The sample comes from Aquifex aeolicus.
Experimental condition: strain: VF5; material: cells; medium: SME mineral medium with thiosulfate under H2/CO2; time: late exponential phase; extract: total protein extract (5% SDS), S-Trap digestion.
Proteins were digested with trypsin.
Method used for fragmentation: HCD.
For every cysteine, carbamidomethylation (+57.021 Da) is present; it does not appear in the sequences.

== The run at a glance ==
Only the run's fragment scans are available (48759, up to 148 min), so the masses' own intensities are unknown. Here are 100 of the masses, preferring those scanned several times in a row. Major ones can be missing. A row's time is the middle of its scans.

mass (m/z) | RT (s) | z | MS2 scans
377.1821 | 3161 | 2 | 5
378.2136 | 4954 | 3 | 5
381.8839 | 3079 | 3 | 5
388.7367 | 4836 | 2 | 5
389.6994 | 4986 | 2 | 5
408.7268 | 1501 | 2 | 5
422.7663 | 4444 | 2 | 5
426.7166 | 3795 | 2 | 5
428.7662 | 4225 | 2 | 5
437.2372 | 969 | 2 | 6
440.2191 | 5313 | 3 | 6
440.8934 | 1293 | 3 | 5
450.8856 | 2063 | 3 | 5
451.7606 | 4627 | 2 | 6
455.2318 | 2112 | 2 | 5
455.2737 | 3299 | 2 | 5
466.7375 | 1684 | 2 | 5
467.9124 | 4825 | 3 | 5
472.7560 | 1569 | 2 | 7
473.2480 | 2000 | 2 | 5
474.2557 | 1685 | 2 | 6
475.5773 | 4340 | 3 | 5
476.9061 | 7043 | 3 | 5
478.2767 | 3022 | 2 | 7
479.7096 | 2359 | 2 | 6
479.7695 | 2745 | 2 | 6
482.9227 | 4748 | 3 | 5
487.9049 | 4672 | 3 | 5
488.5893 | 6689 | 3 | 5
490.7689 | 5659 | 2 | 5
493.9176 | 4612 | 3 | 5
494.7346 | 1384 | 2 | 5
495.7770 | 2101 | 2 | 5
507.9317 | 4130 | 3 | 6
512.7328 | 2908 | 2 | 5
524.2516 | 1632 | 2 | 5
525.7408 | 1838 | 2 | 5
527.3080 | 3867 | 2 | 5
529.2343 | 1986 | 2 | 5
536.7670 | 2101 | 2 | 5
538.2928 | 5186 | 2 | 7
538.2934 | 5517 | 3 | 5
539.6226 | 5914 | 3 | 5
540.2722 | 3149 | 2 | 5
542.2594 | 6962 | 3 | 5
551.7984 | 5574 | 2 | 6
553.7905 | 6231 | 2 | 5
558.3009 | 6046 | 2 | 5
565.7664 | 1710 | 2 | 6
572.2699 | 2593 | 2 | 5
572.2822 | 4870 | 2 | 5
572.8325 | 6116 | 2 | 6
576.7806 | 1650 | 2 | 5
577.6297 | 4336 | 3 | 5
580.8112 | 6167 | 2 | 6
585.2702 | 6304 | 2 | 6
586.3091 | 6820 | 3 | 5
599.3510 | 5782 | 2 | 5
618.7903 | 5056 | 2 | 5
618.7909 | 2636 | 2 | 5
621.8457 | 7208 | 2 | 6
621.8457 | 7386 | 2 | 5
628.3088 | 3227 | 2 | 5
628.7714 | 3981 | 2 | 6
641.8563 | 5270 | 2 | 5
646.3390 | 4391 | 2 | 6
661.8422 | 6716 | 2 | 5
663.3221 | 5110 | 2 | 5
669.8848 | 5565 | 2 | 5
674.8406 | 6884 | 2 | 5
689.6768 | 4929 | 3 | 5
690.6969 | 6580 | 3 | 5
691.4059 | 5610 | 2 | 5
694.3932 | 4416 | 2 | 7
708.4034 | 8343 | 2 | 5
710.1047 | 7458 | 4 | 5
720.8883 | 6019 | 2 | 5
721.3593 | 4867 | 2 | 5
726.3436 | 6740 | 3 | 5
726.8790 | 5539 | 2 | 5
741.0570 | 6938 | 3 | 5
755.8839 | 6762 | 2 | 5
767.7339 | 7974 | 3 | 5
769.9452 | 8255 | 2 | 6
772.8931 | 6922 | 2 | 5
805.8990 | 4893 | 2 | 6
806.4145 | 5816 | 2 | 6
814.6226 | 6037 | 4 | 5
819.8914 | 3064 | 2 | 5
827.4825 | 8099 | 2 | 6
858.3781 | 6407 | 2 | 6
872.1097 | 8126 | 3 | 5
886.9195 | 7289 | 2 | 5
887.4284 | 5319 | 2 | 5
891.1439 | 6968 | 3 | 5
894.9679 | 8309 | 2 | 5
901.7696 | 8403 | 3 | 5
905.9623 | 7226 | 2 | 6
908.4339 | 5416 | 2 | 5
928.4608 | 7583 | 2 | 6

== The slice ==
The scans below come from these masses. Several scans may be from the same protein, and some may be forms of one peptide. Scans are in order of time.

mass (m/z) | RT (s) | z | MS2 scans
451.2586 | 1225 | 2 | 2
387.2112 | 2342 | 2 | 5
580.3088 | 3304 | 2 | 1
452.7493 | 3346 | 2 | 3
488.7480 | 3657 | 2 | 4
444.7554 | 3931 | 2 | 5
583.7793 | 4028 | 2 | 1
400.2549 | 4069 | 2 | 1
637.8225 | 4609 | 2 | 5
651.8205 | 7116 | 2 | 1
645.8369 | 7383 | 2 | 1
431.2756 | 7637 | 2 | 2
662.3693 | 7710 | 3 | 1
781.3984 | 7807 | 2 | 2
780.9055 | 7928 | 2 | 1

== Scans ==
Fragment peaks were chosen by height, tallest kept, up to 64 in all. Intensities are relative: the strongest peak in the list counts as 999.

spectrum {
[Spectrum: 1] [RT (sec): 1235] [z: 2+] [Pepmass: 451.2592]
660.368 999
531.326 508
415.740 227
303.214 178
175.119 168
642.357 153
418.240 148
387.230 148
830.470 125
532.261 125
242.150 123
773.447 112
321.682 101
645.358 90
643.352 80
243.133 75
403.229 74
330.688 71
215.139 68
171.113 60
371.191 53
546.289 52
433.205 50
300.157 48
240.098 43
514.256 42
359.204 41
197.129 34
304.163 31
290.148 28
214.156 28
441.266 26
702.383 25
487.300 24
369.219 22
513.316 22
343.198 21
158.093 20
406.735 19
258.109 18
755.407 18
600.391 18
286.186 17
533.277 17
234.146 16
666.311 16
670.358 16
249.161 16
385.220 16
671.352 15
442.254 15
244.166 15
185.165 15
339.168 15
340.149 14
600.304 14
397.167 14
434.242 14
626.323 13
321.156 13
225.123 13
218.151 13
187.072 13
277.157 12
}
Candidates:
- AGIELDRK - 0.99
Peaks accounted for: 303.214 y2; 418.240 y3; 531.326 y4; 660.368 y5; 330.688 y5 2+; 773.447 y6; 387.230 y6 2+; 830.470 y7; 415.740 y7 2+; 242.150 b3; 371.191 b4; 755.407 b7; 286.186 y2-NH3; 513.316 y4-H2O; 642.357 y5-H2O; 321.682 y5-H2O 2+; 406.735 y7-H2O 2+; 214.156 a3; 343.198 a4; 442.254 prec-H2O 2+; 171.113 internal GI; 215.139 internal IE-CO; 225.123 internal IE-H2O; 243.133 internal IE; 300.157 internal GIE; 385.220 internal LDR

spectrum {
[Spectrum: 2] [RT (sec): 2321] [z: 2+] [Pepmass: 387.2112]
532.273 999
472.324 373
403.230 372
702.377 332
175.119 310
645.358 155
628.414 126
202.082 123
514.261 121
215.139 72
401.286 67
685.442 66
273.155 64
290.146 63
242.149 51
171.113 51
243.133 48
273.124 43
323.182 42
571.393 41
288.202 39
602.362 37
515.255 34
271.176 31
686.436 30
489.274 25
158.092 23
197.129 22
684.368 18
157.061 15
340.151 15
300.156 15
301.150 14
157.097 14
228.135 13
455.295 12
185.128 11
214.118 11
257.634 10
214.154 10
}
Relative to scan 1, this peptide measures about 128.10 Da lighter. Shared peaks include that scan's b3. Shifted by that mass: scan 1's y2 to 175.119 (y1 here), y3 to 290.146 (y2 here), y4 to 403.230 (y3 here), y5 to 532.273 (y4 here), y6 to 645.358 (y5 here).
Candidates:
- AGIELDR - 0.99
Peaks accounted for: 175.119 y1; 290.146 y2; 403.230 y3; 532.273 y4; 645.358 y5; 323.182 y5 2+; 702.377 y6; 242.149 b3; 158.092 y1-NH3; 514.261 y4-H2O; 257.634 y4-H2O 2+; 684.368 y6-H2O; 214.154 a3; 171.113 internal GI; 215.139 internal IE-CO; 243.133 internal IE; 300.156 internal GIE

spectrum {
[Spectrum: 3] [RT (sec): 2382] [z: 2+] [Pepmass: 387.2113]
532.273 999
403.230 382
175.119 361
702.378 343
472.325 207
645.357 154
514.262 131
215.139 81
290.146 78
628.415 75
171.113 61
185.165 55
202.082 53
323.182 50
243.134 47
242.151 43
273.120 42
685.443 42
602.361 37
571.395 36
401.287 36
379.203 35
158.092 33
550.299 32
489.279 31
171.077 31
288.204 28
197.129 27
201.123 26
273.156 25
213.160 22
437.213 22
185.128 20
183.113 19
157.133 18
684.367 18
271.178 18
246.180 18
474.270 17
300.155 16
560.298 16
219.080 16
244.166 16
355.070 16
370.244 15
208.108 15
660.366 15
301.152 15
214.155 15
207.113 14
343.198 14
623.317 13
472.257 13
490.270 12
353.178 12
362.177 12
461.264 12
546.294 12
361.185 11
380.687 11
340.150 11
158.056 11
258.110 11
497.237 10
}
Same precursor as scan 2. The peaks in common include scan 2's b3, y1, y2, y3, y4, y5, y5 2+ and y6.
Candidates:
- AGIELDR - 0.99
Peaks accounted for: 175.119 y1; 290.146 y2; 403.230 y3; 532.273 y4; 645.357 y5; 323.182 y5 2+; 702.378 y6; 242.151 b3; 158.092 y1-NH3; 273.120 y2-NH3; 514.262 y4-H2O; 684.367 y6-H2O; 214.155 a3; 171.113 internal GI; 215.139 internal IE-CO; 243.134 internal IE; 300.155 internal GIE

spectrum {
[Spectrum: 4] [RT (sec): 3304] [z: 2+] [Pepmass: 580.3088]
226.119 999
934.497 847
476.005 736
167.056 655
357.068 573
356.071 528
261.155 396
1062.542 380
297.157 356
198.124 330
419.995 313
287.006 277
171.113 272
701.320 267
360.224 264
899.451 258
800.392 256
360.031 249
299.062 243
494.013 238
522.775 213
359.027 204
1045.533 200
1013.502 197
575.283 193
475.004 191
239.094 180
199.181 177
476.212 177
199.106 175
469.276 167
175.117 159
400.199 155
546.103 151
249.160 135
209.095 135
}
Candidates:
- PQAFEQVVNK - 0.99
Peaks accounted for: 261.155 y2; 360.224 y3; 934.497 y8; 226.119 b2; 297.157 b3; 701.320 b6; 800.392 b7; 899.451 b8; 1013.502 b9; 1045.533 y9-NH3; 522.775 y9-H2O 2+; 209.095 b2-NH3; 198.124 a2; 476.212 internal QAFE

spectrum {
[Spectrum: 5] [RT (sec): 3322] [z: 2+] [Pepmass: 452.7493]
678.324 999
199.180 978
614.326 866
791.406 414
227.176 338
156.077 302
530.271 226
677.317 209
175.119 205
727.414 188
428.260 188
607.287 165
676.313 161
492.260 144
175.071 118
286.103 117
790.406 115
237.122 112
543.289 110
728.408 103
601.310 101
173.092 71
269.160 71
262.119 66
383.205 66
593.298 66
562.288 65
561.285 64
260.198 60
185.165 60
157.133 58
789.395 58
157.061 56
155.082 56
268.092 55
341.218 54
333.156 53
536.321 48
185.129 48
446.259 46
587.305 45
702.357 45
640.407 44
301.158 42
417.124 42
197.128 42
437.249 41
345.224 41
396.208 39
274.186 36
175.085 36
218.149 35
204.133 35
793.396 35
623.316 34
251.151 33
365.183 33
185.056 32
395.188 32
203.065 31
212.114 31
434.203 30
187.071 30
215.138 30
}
Candidates:
- ILADM[Oxidation]AVR - 0.99
Peaks accounted for: 175.119 y1; 274.186 y2; 345.224 y3; 492.260 y4; 607.287 y5; 678.324 y6; 791.406 y7; 396.208 y7 2+; 227.176 b2; 428.260 y4-CH4SO; 543.289 y5-CH4SO; 614.326 y6-CH4SO; 727.414 y7-CH4SO; 199.180 a2; 157.133 internal LA-CO; 185.129 internal LA; 187.071 internal AD

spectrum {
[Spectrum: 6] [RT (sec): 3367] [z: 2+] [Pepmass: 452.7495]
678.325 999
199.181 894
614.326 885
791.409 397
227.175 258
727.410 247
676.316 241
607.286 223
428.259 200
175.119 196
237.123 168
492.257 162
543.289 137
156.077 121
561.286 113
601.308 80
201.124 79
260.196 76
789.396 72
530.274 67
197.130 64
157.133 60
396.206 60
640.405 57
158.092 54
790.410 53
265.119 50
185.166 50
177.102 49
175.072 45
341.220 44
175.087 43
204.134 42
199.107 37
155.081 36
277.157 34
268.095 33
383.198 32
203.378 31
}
The same precursor as scan 5. Recurring here: scan 5's b2, y1, y4, y5, y6, y7 and y7 2+.
Candidates:
- ILADM[Oxidation]AVR - 0.99
Peaks accounted for: 175.119 y1; 492.257 y4; 607.286 y5; 678.325 y6; 791.409 y7; 396.206 y7 2+; 227.175 b2; 158.092 y1-NH3; 428.259 y4-CH4SO; 543.289 y5-CH4SO; 614.326 y6-CH4SO; 727.410 y7-CH4SO; 199.181 a2

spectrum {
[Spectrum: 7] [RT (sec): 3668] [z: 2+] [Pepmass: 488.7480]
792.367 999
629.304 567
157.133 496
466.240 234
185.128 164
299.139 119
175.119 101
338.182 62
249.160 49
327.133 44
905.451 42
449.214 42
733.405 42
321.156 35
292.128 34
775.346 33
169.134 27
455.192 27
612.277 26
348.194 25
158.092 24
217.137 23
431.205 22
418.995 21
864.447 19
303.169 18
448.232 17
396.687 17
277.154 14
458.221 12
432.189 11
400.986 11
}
Candidates:
- ALYYQYR - 0.99
Peaks accounted for: 175.119 y1; 338.182 y2; 466.240 y3; 629.304 y4; 792.367 y5; 396.687 y5 2+; 905.451 y6; 185.128 b2; 348.194 b3; 158.092 y1-NH3; 321.156 y2-NH3; 448.232 y3-H2O; 449.214 y3-NH3; 612.277 y4-NH3; 775.346 y5-NH3; 157.133 a2; 249.160 internal LY-CO; 277.154 internal LY; 292.128 internal YQ; 299.139 internal YY-CO; 327.133 internal YY; 455.192 internal YYQ

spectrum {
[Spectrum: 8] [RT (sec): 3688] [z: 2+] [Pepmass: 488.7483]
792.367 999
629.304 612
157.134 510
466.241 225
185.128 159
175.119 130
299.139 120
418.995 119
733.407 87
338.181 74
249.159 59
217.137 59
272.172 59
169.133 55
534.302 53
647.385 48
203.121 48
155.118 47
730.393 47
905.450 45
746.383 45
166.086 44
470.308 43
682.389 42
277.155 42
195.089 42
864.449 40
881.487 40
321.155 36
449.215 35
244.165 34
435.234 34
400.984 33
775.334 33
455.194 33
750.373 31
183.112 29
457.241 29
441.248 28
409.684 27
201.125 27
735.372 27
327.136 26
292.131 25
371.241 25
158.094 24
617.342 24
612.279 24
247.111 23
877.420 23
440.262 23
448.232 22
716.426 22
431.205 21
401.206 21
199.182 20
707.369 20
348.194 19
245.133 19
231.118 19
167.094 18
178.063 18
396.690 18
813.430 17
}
Same precursor as scan 7 and at about the same time. Recurring here: that scan's b3, y1, y2, y3, y4, y5, y5 2+ and y6.
Candidates:
- ALYYQYR - 0.99
Peaks accounted for: 175.119 y1; 338.181 y2; 466.241 y3; 629.304 y4; 792.367 y5; 396.690 y5 2+; 905.450 y6; 185.128 b2; 348.194 b3; 158.094 y1-NH3; 321.155 y2-NH3; 448.232 y3-H2O; 449.215 y3-NH3; 612.279 y4-NH3; 775.334 y5-NH3; 157.134 a2; 249.159 internal LY-CO; 277.155 internal LY; 292.131 internal YQ; 299.139 internal YY-CO; 327.136 internal YY; 455.194 internal YYQ

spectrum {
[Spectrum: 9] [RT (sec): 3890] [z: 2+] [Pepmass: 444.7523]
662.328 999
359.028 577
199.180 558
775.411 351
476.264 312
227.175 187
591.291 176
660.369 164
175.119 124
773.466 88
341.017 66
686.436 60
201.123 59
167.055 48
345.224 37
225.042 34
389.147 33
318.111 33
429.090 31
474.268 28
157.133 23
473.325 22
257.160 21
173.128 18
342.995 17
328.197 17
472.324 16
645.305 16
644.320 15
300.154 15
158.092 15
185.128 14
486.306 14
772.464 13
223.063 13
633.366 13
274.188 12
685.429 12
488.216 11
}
Compared with scan 5, the neutral mass is about 15.99 Da lighter. Shared peaks include scan 5's b2, y1, y2 and y3. Shifted by that mass: scan 5's y4 to 476.264, y5 to 591.291, y6 to 662.328, y7 to 775.411.
Candidates:
- ILADMAVR - 0.99
Peaks accounted for: 175.119 y1; 274.188 y2; 345.224 y3; 476.264 y4; 591.291 y5; 662.328 y6; 775.411 y7; 227.175 b2; 158.092 y1-NH3; 257.160 y2-NH3; 328.197 y3-NH3; 644.320 y6-H2O; 645.305 y6-NH3; 199.180 a2; 157.133 internal LA-CO; 185.128 internal LA; 300.154 internal LAD; 318.111 internal ADM; 389.147 internal ADMA

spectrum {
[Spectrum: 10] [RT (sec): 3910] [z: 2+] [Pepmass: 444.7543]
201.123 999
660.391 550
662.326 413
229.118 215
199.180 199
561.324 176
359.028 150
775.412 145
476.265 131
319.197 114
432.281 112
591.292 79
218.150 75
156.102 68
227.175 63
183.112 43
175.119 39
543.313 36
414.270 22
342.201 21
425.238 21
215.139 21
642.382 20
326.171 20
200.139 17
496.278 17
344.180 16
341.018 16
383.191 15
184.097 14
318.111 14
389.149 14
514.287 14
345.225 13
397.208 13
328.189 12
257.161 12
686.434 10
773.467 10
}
Same precursor as scan 9 and at about the same time. The peaks in common include scan 9's b2, y1, y3, y4, y5, y6 and y7.
Candidates:
- ILADMAVR - 0.95
Peaks accounted for: 175.119 y1; 345.225 y3; 476.265 y4; 591.292 y5; 662.326 y6; 775.412 y7; 227.175 b2; 257.161 y2-NH3; 199.180 a2; 318.111 internal ADM; 389.149 internal ADMA
Probable second peptide in the scan: DIVELTAK, 2+, precursor 444.76. Ions: 218.150 y2; 229.118 b2; 319.197 y3; 328.189 b3; 432.281 y4; 561.324 y5; 660.391 y6

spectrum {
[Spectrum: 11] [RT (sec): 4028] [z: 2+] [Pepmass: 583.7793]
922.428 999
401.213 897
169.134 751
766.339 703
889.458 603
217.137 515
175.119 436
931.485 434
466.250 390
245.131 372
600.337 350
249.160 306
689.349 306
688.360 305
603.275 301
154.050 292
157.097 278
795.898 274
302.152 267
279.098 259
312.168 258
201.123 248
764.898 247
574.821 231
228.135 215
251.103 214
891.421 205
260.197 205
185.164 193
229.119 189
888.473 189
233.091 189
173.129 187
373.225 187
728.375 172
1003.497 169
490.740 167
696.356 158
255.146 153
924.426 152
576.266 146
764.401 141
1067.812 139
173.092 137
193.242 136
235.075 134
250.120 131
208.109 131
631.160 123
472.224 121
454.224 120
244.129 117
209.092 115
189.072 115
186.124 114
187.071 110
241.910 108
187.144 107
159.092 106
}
Candidates:
- LMGVYSDPER - 0.99
Peaks accounted for: 175.119 y1; 401.213 y3; 603.275 y5; 922.428 y8; 245.131 b2; 302.152 b3; 766.339 b7; 217.137 a2

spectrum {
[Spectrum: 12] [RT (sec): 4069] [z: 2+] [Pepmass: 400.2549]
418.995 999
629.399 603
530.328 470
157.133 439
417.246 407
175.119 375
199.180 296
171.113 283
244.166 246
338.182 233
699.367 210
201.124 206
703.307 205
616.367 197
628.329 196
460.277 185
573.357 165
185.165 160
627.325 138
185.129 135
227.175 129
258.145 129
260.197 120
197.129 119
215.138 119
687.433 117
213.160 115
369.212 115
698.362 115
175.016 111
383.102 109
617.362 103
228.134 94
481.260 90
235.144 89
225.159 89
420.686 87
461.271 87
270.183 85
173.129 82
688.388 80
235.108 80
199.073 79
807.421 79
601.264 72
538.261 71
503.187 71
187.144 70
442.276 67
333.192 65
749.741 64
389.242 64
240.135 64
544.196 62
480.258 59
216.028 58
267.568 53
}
Candidates:
- GIVLIER - 0.95
Peaks accounted for: 175.119 y1; 417.246 y3; 530.328 y4; 629.399 y5; 171.113 b2; 270.183 b3

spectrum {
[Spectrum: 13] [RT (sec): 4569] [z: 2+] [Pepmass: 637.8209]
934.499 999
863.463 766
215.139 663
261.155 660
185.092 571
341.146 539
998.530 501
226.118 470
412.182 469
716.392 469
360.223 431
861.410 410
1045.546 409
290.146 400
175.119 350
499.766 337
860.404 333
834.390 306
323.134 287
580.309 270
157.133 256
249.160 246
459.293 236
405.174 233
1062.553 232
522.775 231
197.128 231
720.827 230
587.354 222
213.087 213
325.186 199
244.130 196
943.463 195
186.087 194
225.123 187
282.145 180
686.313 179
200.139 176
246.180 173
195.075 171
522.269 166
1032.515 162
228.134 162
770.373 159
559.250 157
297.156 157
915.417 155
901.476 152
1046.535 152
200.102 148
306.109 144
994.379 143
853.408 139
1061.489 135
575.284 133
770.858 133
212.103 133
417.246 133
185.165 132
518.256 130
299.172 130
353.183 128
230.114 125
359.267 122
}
Compared with scan 4, this peptide measures about 115.02 Da heavier. The peaks in common include scan 4's y2, y3 and y8. Moved by the same mass: that scan's b2 to 341.146 (b3 here), b3 to 412.182 (b4 here), b7 to 915.417 (b8 here).
Candidates:
- DPQAFEQVVNK - 0.99
Peaks accounted for: 261.155 y2; 360.223 y3; 459.293 y4; 587.354 y5; 716.392 y6; 863.463 y7; 934.499 y8; 1062.553 y9; 580.309 y10 2+; 213.087 b2; 341.146 b3; 412.182 b4; 559.250 b5; 915.417 b8; 244.130 y2-NH3; 522.775 y9-H2O 2+; 195.075 b2-H2O; 323.134 b3-H2O; 185.092 a2; 200.102 internal QA; 200.139 internal QV-CO; 226.118 internal PQ; 228.134 internal QV; 297.156 internal PQA; 405.174 internal FEQ

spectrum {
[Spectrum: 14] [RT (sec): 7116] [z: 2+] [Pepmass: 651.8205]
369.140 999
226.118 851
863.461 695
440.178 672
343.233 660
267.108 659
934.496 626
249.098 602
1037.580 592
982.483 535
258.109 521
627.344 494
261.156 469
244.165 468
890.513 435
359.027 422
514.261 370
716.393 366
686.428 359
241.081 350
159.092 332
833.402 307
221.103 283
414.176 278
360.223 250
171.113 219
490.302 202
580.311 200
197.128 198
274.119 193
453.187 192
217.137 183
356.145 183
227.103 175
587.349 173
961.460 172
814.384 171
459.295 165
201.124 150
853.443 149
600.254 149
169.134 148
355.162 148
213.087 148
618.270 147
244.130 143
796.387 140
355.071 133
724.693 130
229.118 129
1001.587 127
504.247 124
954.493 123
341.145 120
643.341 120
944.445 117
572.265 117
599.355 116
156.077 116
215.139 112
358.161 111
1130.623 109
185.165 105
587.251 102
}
Compared with scan 13, the neutral mass is about 28.00 Da heavier. Shared peaks include that scan's y2, y3, y4, y5, y6, y7, y8 and y10 2+. Shifted by that mass: scan 13's b2 to 241.081, b3 to 369.140, b4 to 440.178, b5 to 587.251.
Candidates:
- [Formyl]-DPQAFEQVVNK - 0.90
Peaks accounted for: 261.156 y2; 360.223 y3; 459.295 y4; 587.349 y5; 716.393 y6; 863.461 y7; 934.496 y8; 580.311 y10 2+; 241.081 b2; 369.140 b3; 440.178 b4; 587.251 b5; 244.130 y2-NH3; 213.087 a2; 341.145 a3; 504.247 internal FEQV

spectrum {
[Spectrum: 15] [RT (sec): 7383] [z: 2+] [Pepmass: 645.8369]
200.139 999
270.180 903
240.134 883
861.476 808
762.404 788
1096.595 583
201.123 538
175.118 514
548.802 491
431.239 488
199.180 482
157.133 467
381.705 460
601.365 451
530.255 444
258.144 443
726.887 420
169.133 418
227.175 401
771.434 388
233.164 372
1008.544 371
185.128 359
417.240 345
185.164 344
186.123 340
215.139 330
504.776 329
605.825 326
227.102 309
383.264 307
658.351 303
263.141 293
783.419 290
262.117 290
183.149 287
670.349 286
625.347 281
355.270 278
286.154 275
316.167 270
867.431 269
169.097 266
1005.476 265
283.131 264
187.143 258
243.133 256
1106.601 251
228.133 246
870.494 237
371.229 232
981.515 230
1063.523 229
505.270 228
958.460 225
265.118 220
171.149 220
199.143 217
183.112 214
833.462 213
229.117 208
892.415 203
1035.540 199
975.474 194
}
Candidates: none found
Several fragments fit a peptide of similar m/z: GSLIILENPEVLKPEER, 3+, precursor 646.03. Ions: 175.118 y1; 258.144 b3; 371.229 b4; 530.255 y4; 658.351 y5; 771.434 y6; 1096.595 y9

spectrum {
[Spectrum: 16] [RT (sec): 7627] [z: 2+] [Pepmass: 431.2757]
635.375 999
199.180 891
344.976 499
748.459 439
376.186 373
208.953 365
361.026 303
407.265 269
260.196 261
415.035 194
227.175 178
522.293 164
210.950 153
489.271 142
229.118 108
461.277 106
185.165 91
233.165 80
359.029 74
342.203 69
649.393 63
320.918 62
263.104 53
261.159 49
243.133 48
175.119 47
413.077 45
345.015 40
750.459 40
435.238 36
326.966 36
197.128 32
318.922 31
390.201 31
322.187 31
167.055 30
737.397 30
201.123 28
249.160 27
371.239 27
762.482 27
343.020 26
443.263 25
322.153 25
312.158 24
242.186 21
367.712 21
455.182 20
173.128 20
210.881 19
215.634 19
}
Candidates:
- IILDFLK - 0.90
Peaks accounted for: 260.196 y2; 407.265 y3; 522.293 y4; 635.375 y5; 748.459 y6; 227.175 b2; 242.186 y2-H2O; 199.180 a2; 201.123 internal LD-CO; 229.118 internal LD; 233.165 internal FL-CO; 261.159 internal FL; 263.104 internal DF; 342.203 internal ILD; 376.186 internal LDF; 489.271 internal ILDF

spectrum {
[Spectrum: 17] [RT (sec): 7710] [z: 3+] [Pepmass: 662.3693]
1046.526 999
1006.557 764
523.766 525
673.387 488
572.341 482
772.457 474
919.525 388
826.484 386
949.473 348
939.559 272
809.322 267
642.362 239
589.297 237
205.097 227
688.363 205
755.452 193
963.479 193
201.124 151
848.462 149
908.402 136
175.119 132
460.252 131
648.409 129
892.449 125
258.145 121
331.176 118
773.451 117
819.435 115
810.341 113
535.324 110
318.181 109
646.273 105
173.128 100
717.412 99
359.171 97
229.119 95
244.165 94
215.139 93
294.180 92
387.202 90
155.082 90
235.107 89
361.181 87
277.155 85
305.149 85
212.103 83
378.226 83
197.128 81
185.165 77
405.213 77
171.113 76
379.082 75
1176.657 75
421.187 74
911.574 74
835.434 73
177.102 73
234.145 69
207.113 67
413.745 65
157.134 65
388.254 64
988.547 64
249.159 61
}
Candidates:
- KYPPVGLALPGGFVEVGER - 0.99
Peaks accounted for: 175.119 y1; 361.181 y3; 460.252 y4; 589.297 y5; 688.363 y6; 835.434 y7; 892.449 y8; 949.473 y9; 1046.526 y10; 523.766 y10 2+; 642.362 b6; 755.452 b7; 378.226 b7 2+; 826.484 b8; 413.745 b8 2+; 939.559 b9; 911.574 a9; 212.103 internal PGG; 294.180 internal PPV; 359.171 internal PGGF; 535.324 internal PPVGLA

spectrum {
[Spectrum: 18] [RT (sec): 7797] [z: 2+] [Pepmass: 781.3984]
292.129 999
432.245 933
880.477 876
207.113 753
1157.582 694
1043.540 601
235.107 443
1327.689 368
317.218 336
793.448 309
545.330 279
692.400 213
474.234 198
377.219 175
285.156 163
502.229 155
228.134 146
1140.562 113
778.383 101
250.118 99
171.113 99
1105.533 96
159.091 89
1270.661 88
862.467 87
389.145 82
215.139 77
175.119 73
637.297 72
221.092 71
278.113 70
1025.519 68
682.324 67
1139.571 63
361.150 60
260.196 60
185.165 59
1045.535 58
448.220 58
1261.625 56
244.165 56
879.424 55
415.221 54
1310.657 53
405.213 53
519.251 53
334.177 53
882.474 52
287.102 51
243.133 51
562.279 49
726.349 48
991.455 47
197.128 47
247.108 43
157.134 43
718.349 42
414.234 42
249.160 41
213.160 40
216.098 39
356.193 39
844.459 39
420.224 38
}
Candidates:
- AYGLNYSTFIN[Deamidated]GLK - 0.99
Peaks accounted for: 260.196 y2; 317.218 y3; 432.245 y4; 545.330 y5; 692.400 y6; 793.448 y7; 880.477 y8; 1043.540 y9; 1157.582 y10; 1270.661 y11; 1327.689 y12; 235.107 b2; 292.129 b3; 405.213 b4; 519.251 b5; 682.324 b6; 414.234 y4-H2O; 415.221 y4-NH3; 862.467 y8-H2O; 1139.571 y10-H2O; 1140.562 y10-NH3; 1310.657 y12-NH3; 502.229 b5-NH3; 207.113 a2; 377.219 a4; 171.113 internal GL; 221.092 internal YG; 228.134 internal LN; 250.118 internal NY-CO; 278.113 internal NY; 285.156 internal GLN; 334.177 internal YGL; 448.220 internal YGLN

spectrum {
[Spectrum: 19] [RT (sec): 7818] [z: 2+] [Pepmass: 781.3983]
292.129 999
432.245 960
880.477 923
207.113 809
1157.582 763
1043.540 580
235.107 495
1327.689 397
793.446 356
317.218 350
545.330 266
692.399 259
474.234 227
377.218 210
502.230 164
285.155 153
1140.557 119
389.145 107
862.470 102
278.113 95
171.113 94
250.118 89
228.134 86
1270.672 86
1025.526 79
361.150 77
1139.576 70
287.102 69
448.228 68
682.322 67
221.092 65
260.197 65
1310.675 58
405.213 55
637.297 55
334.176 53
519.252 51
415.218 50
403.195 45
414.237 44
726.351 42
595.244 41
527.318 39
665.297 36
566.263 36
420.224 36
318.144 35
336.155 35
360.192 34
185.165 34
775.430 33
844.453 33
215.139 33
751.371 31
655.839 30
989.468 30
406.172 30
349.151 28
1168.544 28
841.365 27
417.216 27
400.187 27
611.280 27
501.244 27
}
Same precursor as scan 18 and at about the same time. Recurring here: that scan's y5, y6, y7, y8, y9, y10, y11 and y12.
Candidates:
- AYGLNYSTFIN[Deamidated]GLK - 0.99
Peaks accounted for: 260.197 y2; 317.218 y3; 432.245 y4; 545.330 y5; 692.399 y6; 793.446 y7; 880.477 y8; 1043.540 y9; 1157.582 y10; 1270.672 y11; 1327.689 y12; 235.107 b2; 292.129 b3; 405.213 b4; 519.252 b5; 682.322 b6; 414.237 y4-H2O; 415.218 y4-NH3; 775.430 y7-H2O; 862.470 y8-H2O; 1025.526 y9-H2O; 1139.576 y10-H2O; 1140.557 y10-NH3; 655.839 y12-NH3 2+; 501.244 b5-H2O; 502.230 b5-NH3; 665.297 b6-NH3; 207.113 a2; 377.218 a4; 171.113 internal GL; 221.092 internal YG; 228.134 internal LN; 250.118 internal NY-CO; 278.113 internal NY; 285.155 internal GLN; 318.144 internal STF-H2O; 334.176 internal YGL; 336.155 internal STF

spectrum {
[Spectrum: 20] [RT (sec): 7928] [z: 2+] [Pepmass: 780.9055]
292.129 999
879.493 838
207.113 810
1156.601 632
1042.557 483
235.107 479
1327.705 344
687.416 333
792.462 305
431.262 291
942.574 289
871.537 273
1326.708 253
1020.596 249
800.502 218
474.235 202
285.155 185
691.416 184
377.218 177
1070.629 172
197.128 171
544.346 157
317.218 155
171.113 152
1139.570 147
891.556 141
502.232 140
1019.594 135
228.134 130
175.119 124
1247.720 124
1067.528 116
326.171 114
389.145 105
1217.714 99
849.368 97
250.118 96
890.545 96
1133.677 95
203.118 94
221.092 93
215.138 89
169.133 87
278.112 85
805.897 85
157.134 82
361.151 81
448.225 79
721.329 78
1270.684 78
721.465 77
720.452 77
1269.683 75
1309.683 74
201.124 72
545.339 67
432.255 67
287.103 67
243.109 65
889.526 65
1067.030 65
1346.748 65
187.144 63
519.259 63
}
Against scan 19, this peptide measures about 0.99 Da lighter. Recurring here: that scan's b2, b3, b5 and y3. Moved by the same mass: that scan's y4 to 431.262, y5 to 544.346, y6 to 691.416, y7 to 792.462, y8 to 879.493.
Candidates:
- AYGLNYSTFINGLK - 0.99
Peaks accounted for: 317.218 y3; 431.262 y4; 544.346 y5; 691.416 y6; 792.462 y7; 879.493 y8; 1042.557 y9; 1156.601 y10; 1269.683 y11; 1326.708 y12; 235.107 b2; 292.129 b3; 519.259 b5; 1139.570 y10-NH3; 1309.683 y12-NH3; 502.232 b5-NH3; 207.113 a2; 171.113 internal GL; 221.092 internal YG; 228.134 internal LN; 250.118 internal NY-CO; 278.112 internal NY; 285.155 internal GLN; 1270.684 y11 isotope; 1327.705 y12 isotope
Probable second peptide in the scan: ITEFQAAIGTLQLR, 2+, precursor 780.94. Ions: 175.119 y1; 215.138 b2; 687.416 y6; 800.502 y7; 871.537 y8; 942.574 y9; 1070.629 y10; 1346.748 y12

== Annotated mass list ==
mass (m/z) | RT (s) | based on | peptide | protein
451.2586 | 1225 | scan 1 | AGIELDRK | rplT
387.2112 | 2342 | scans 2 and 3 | AGIELDR | rplT
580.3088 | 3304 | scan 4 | PQAFEQVVNK | rplT
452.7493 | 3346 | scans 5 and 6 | ILADM[Oxidation]AVR | rplT
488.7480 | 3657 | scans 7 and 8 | ALYYQYR | rplT
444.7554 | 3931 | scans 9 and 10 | ILADMAVR | rplT
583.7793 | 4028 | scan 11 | LMGVYSDPER | mutT
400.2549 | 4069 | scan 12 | GIVLIER | mutT
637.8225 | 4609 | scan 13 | DPQAFEQVVNK | rplT
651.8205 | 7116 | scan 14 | [Formyl]-DPQAFEQVVNK | rplT
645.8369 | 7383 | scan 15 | not assigned | -
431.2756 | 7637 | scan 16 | IILDFLK | mutT
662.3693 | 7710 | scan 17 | KYPPVGLALPGGFVEVGER | mutT
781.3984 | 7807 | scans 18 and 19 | AYGLNYSTFIN[Deamidated]GLK | rplT
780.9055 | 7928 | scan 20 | AYGLNYSTFINGLK | rplT

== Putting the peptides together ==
- Scans 1, 2, 3, 4, 5, 6, 7, 8, 9, 10, 13, 14, 18, 19 and 20: 7 peptides of Large ribosomal subunit protein bL20 (rplT, O67086). These scans cover residues 40-46, 69-82 and 84-110 of its 118 residues.
- Scans 11, 12, 16 and 17: 4 peptides of 8-OXO-dGTPase domain (MutT domain) (mutT, O67435). These scans cover residues 26-51, 73-82 and 130-136 of its 139 residues.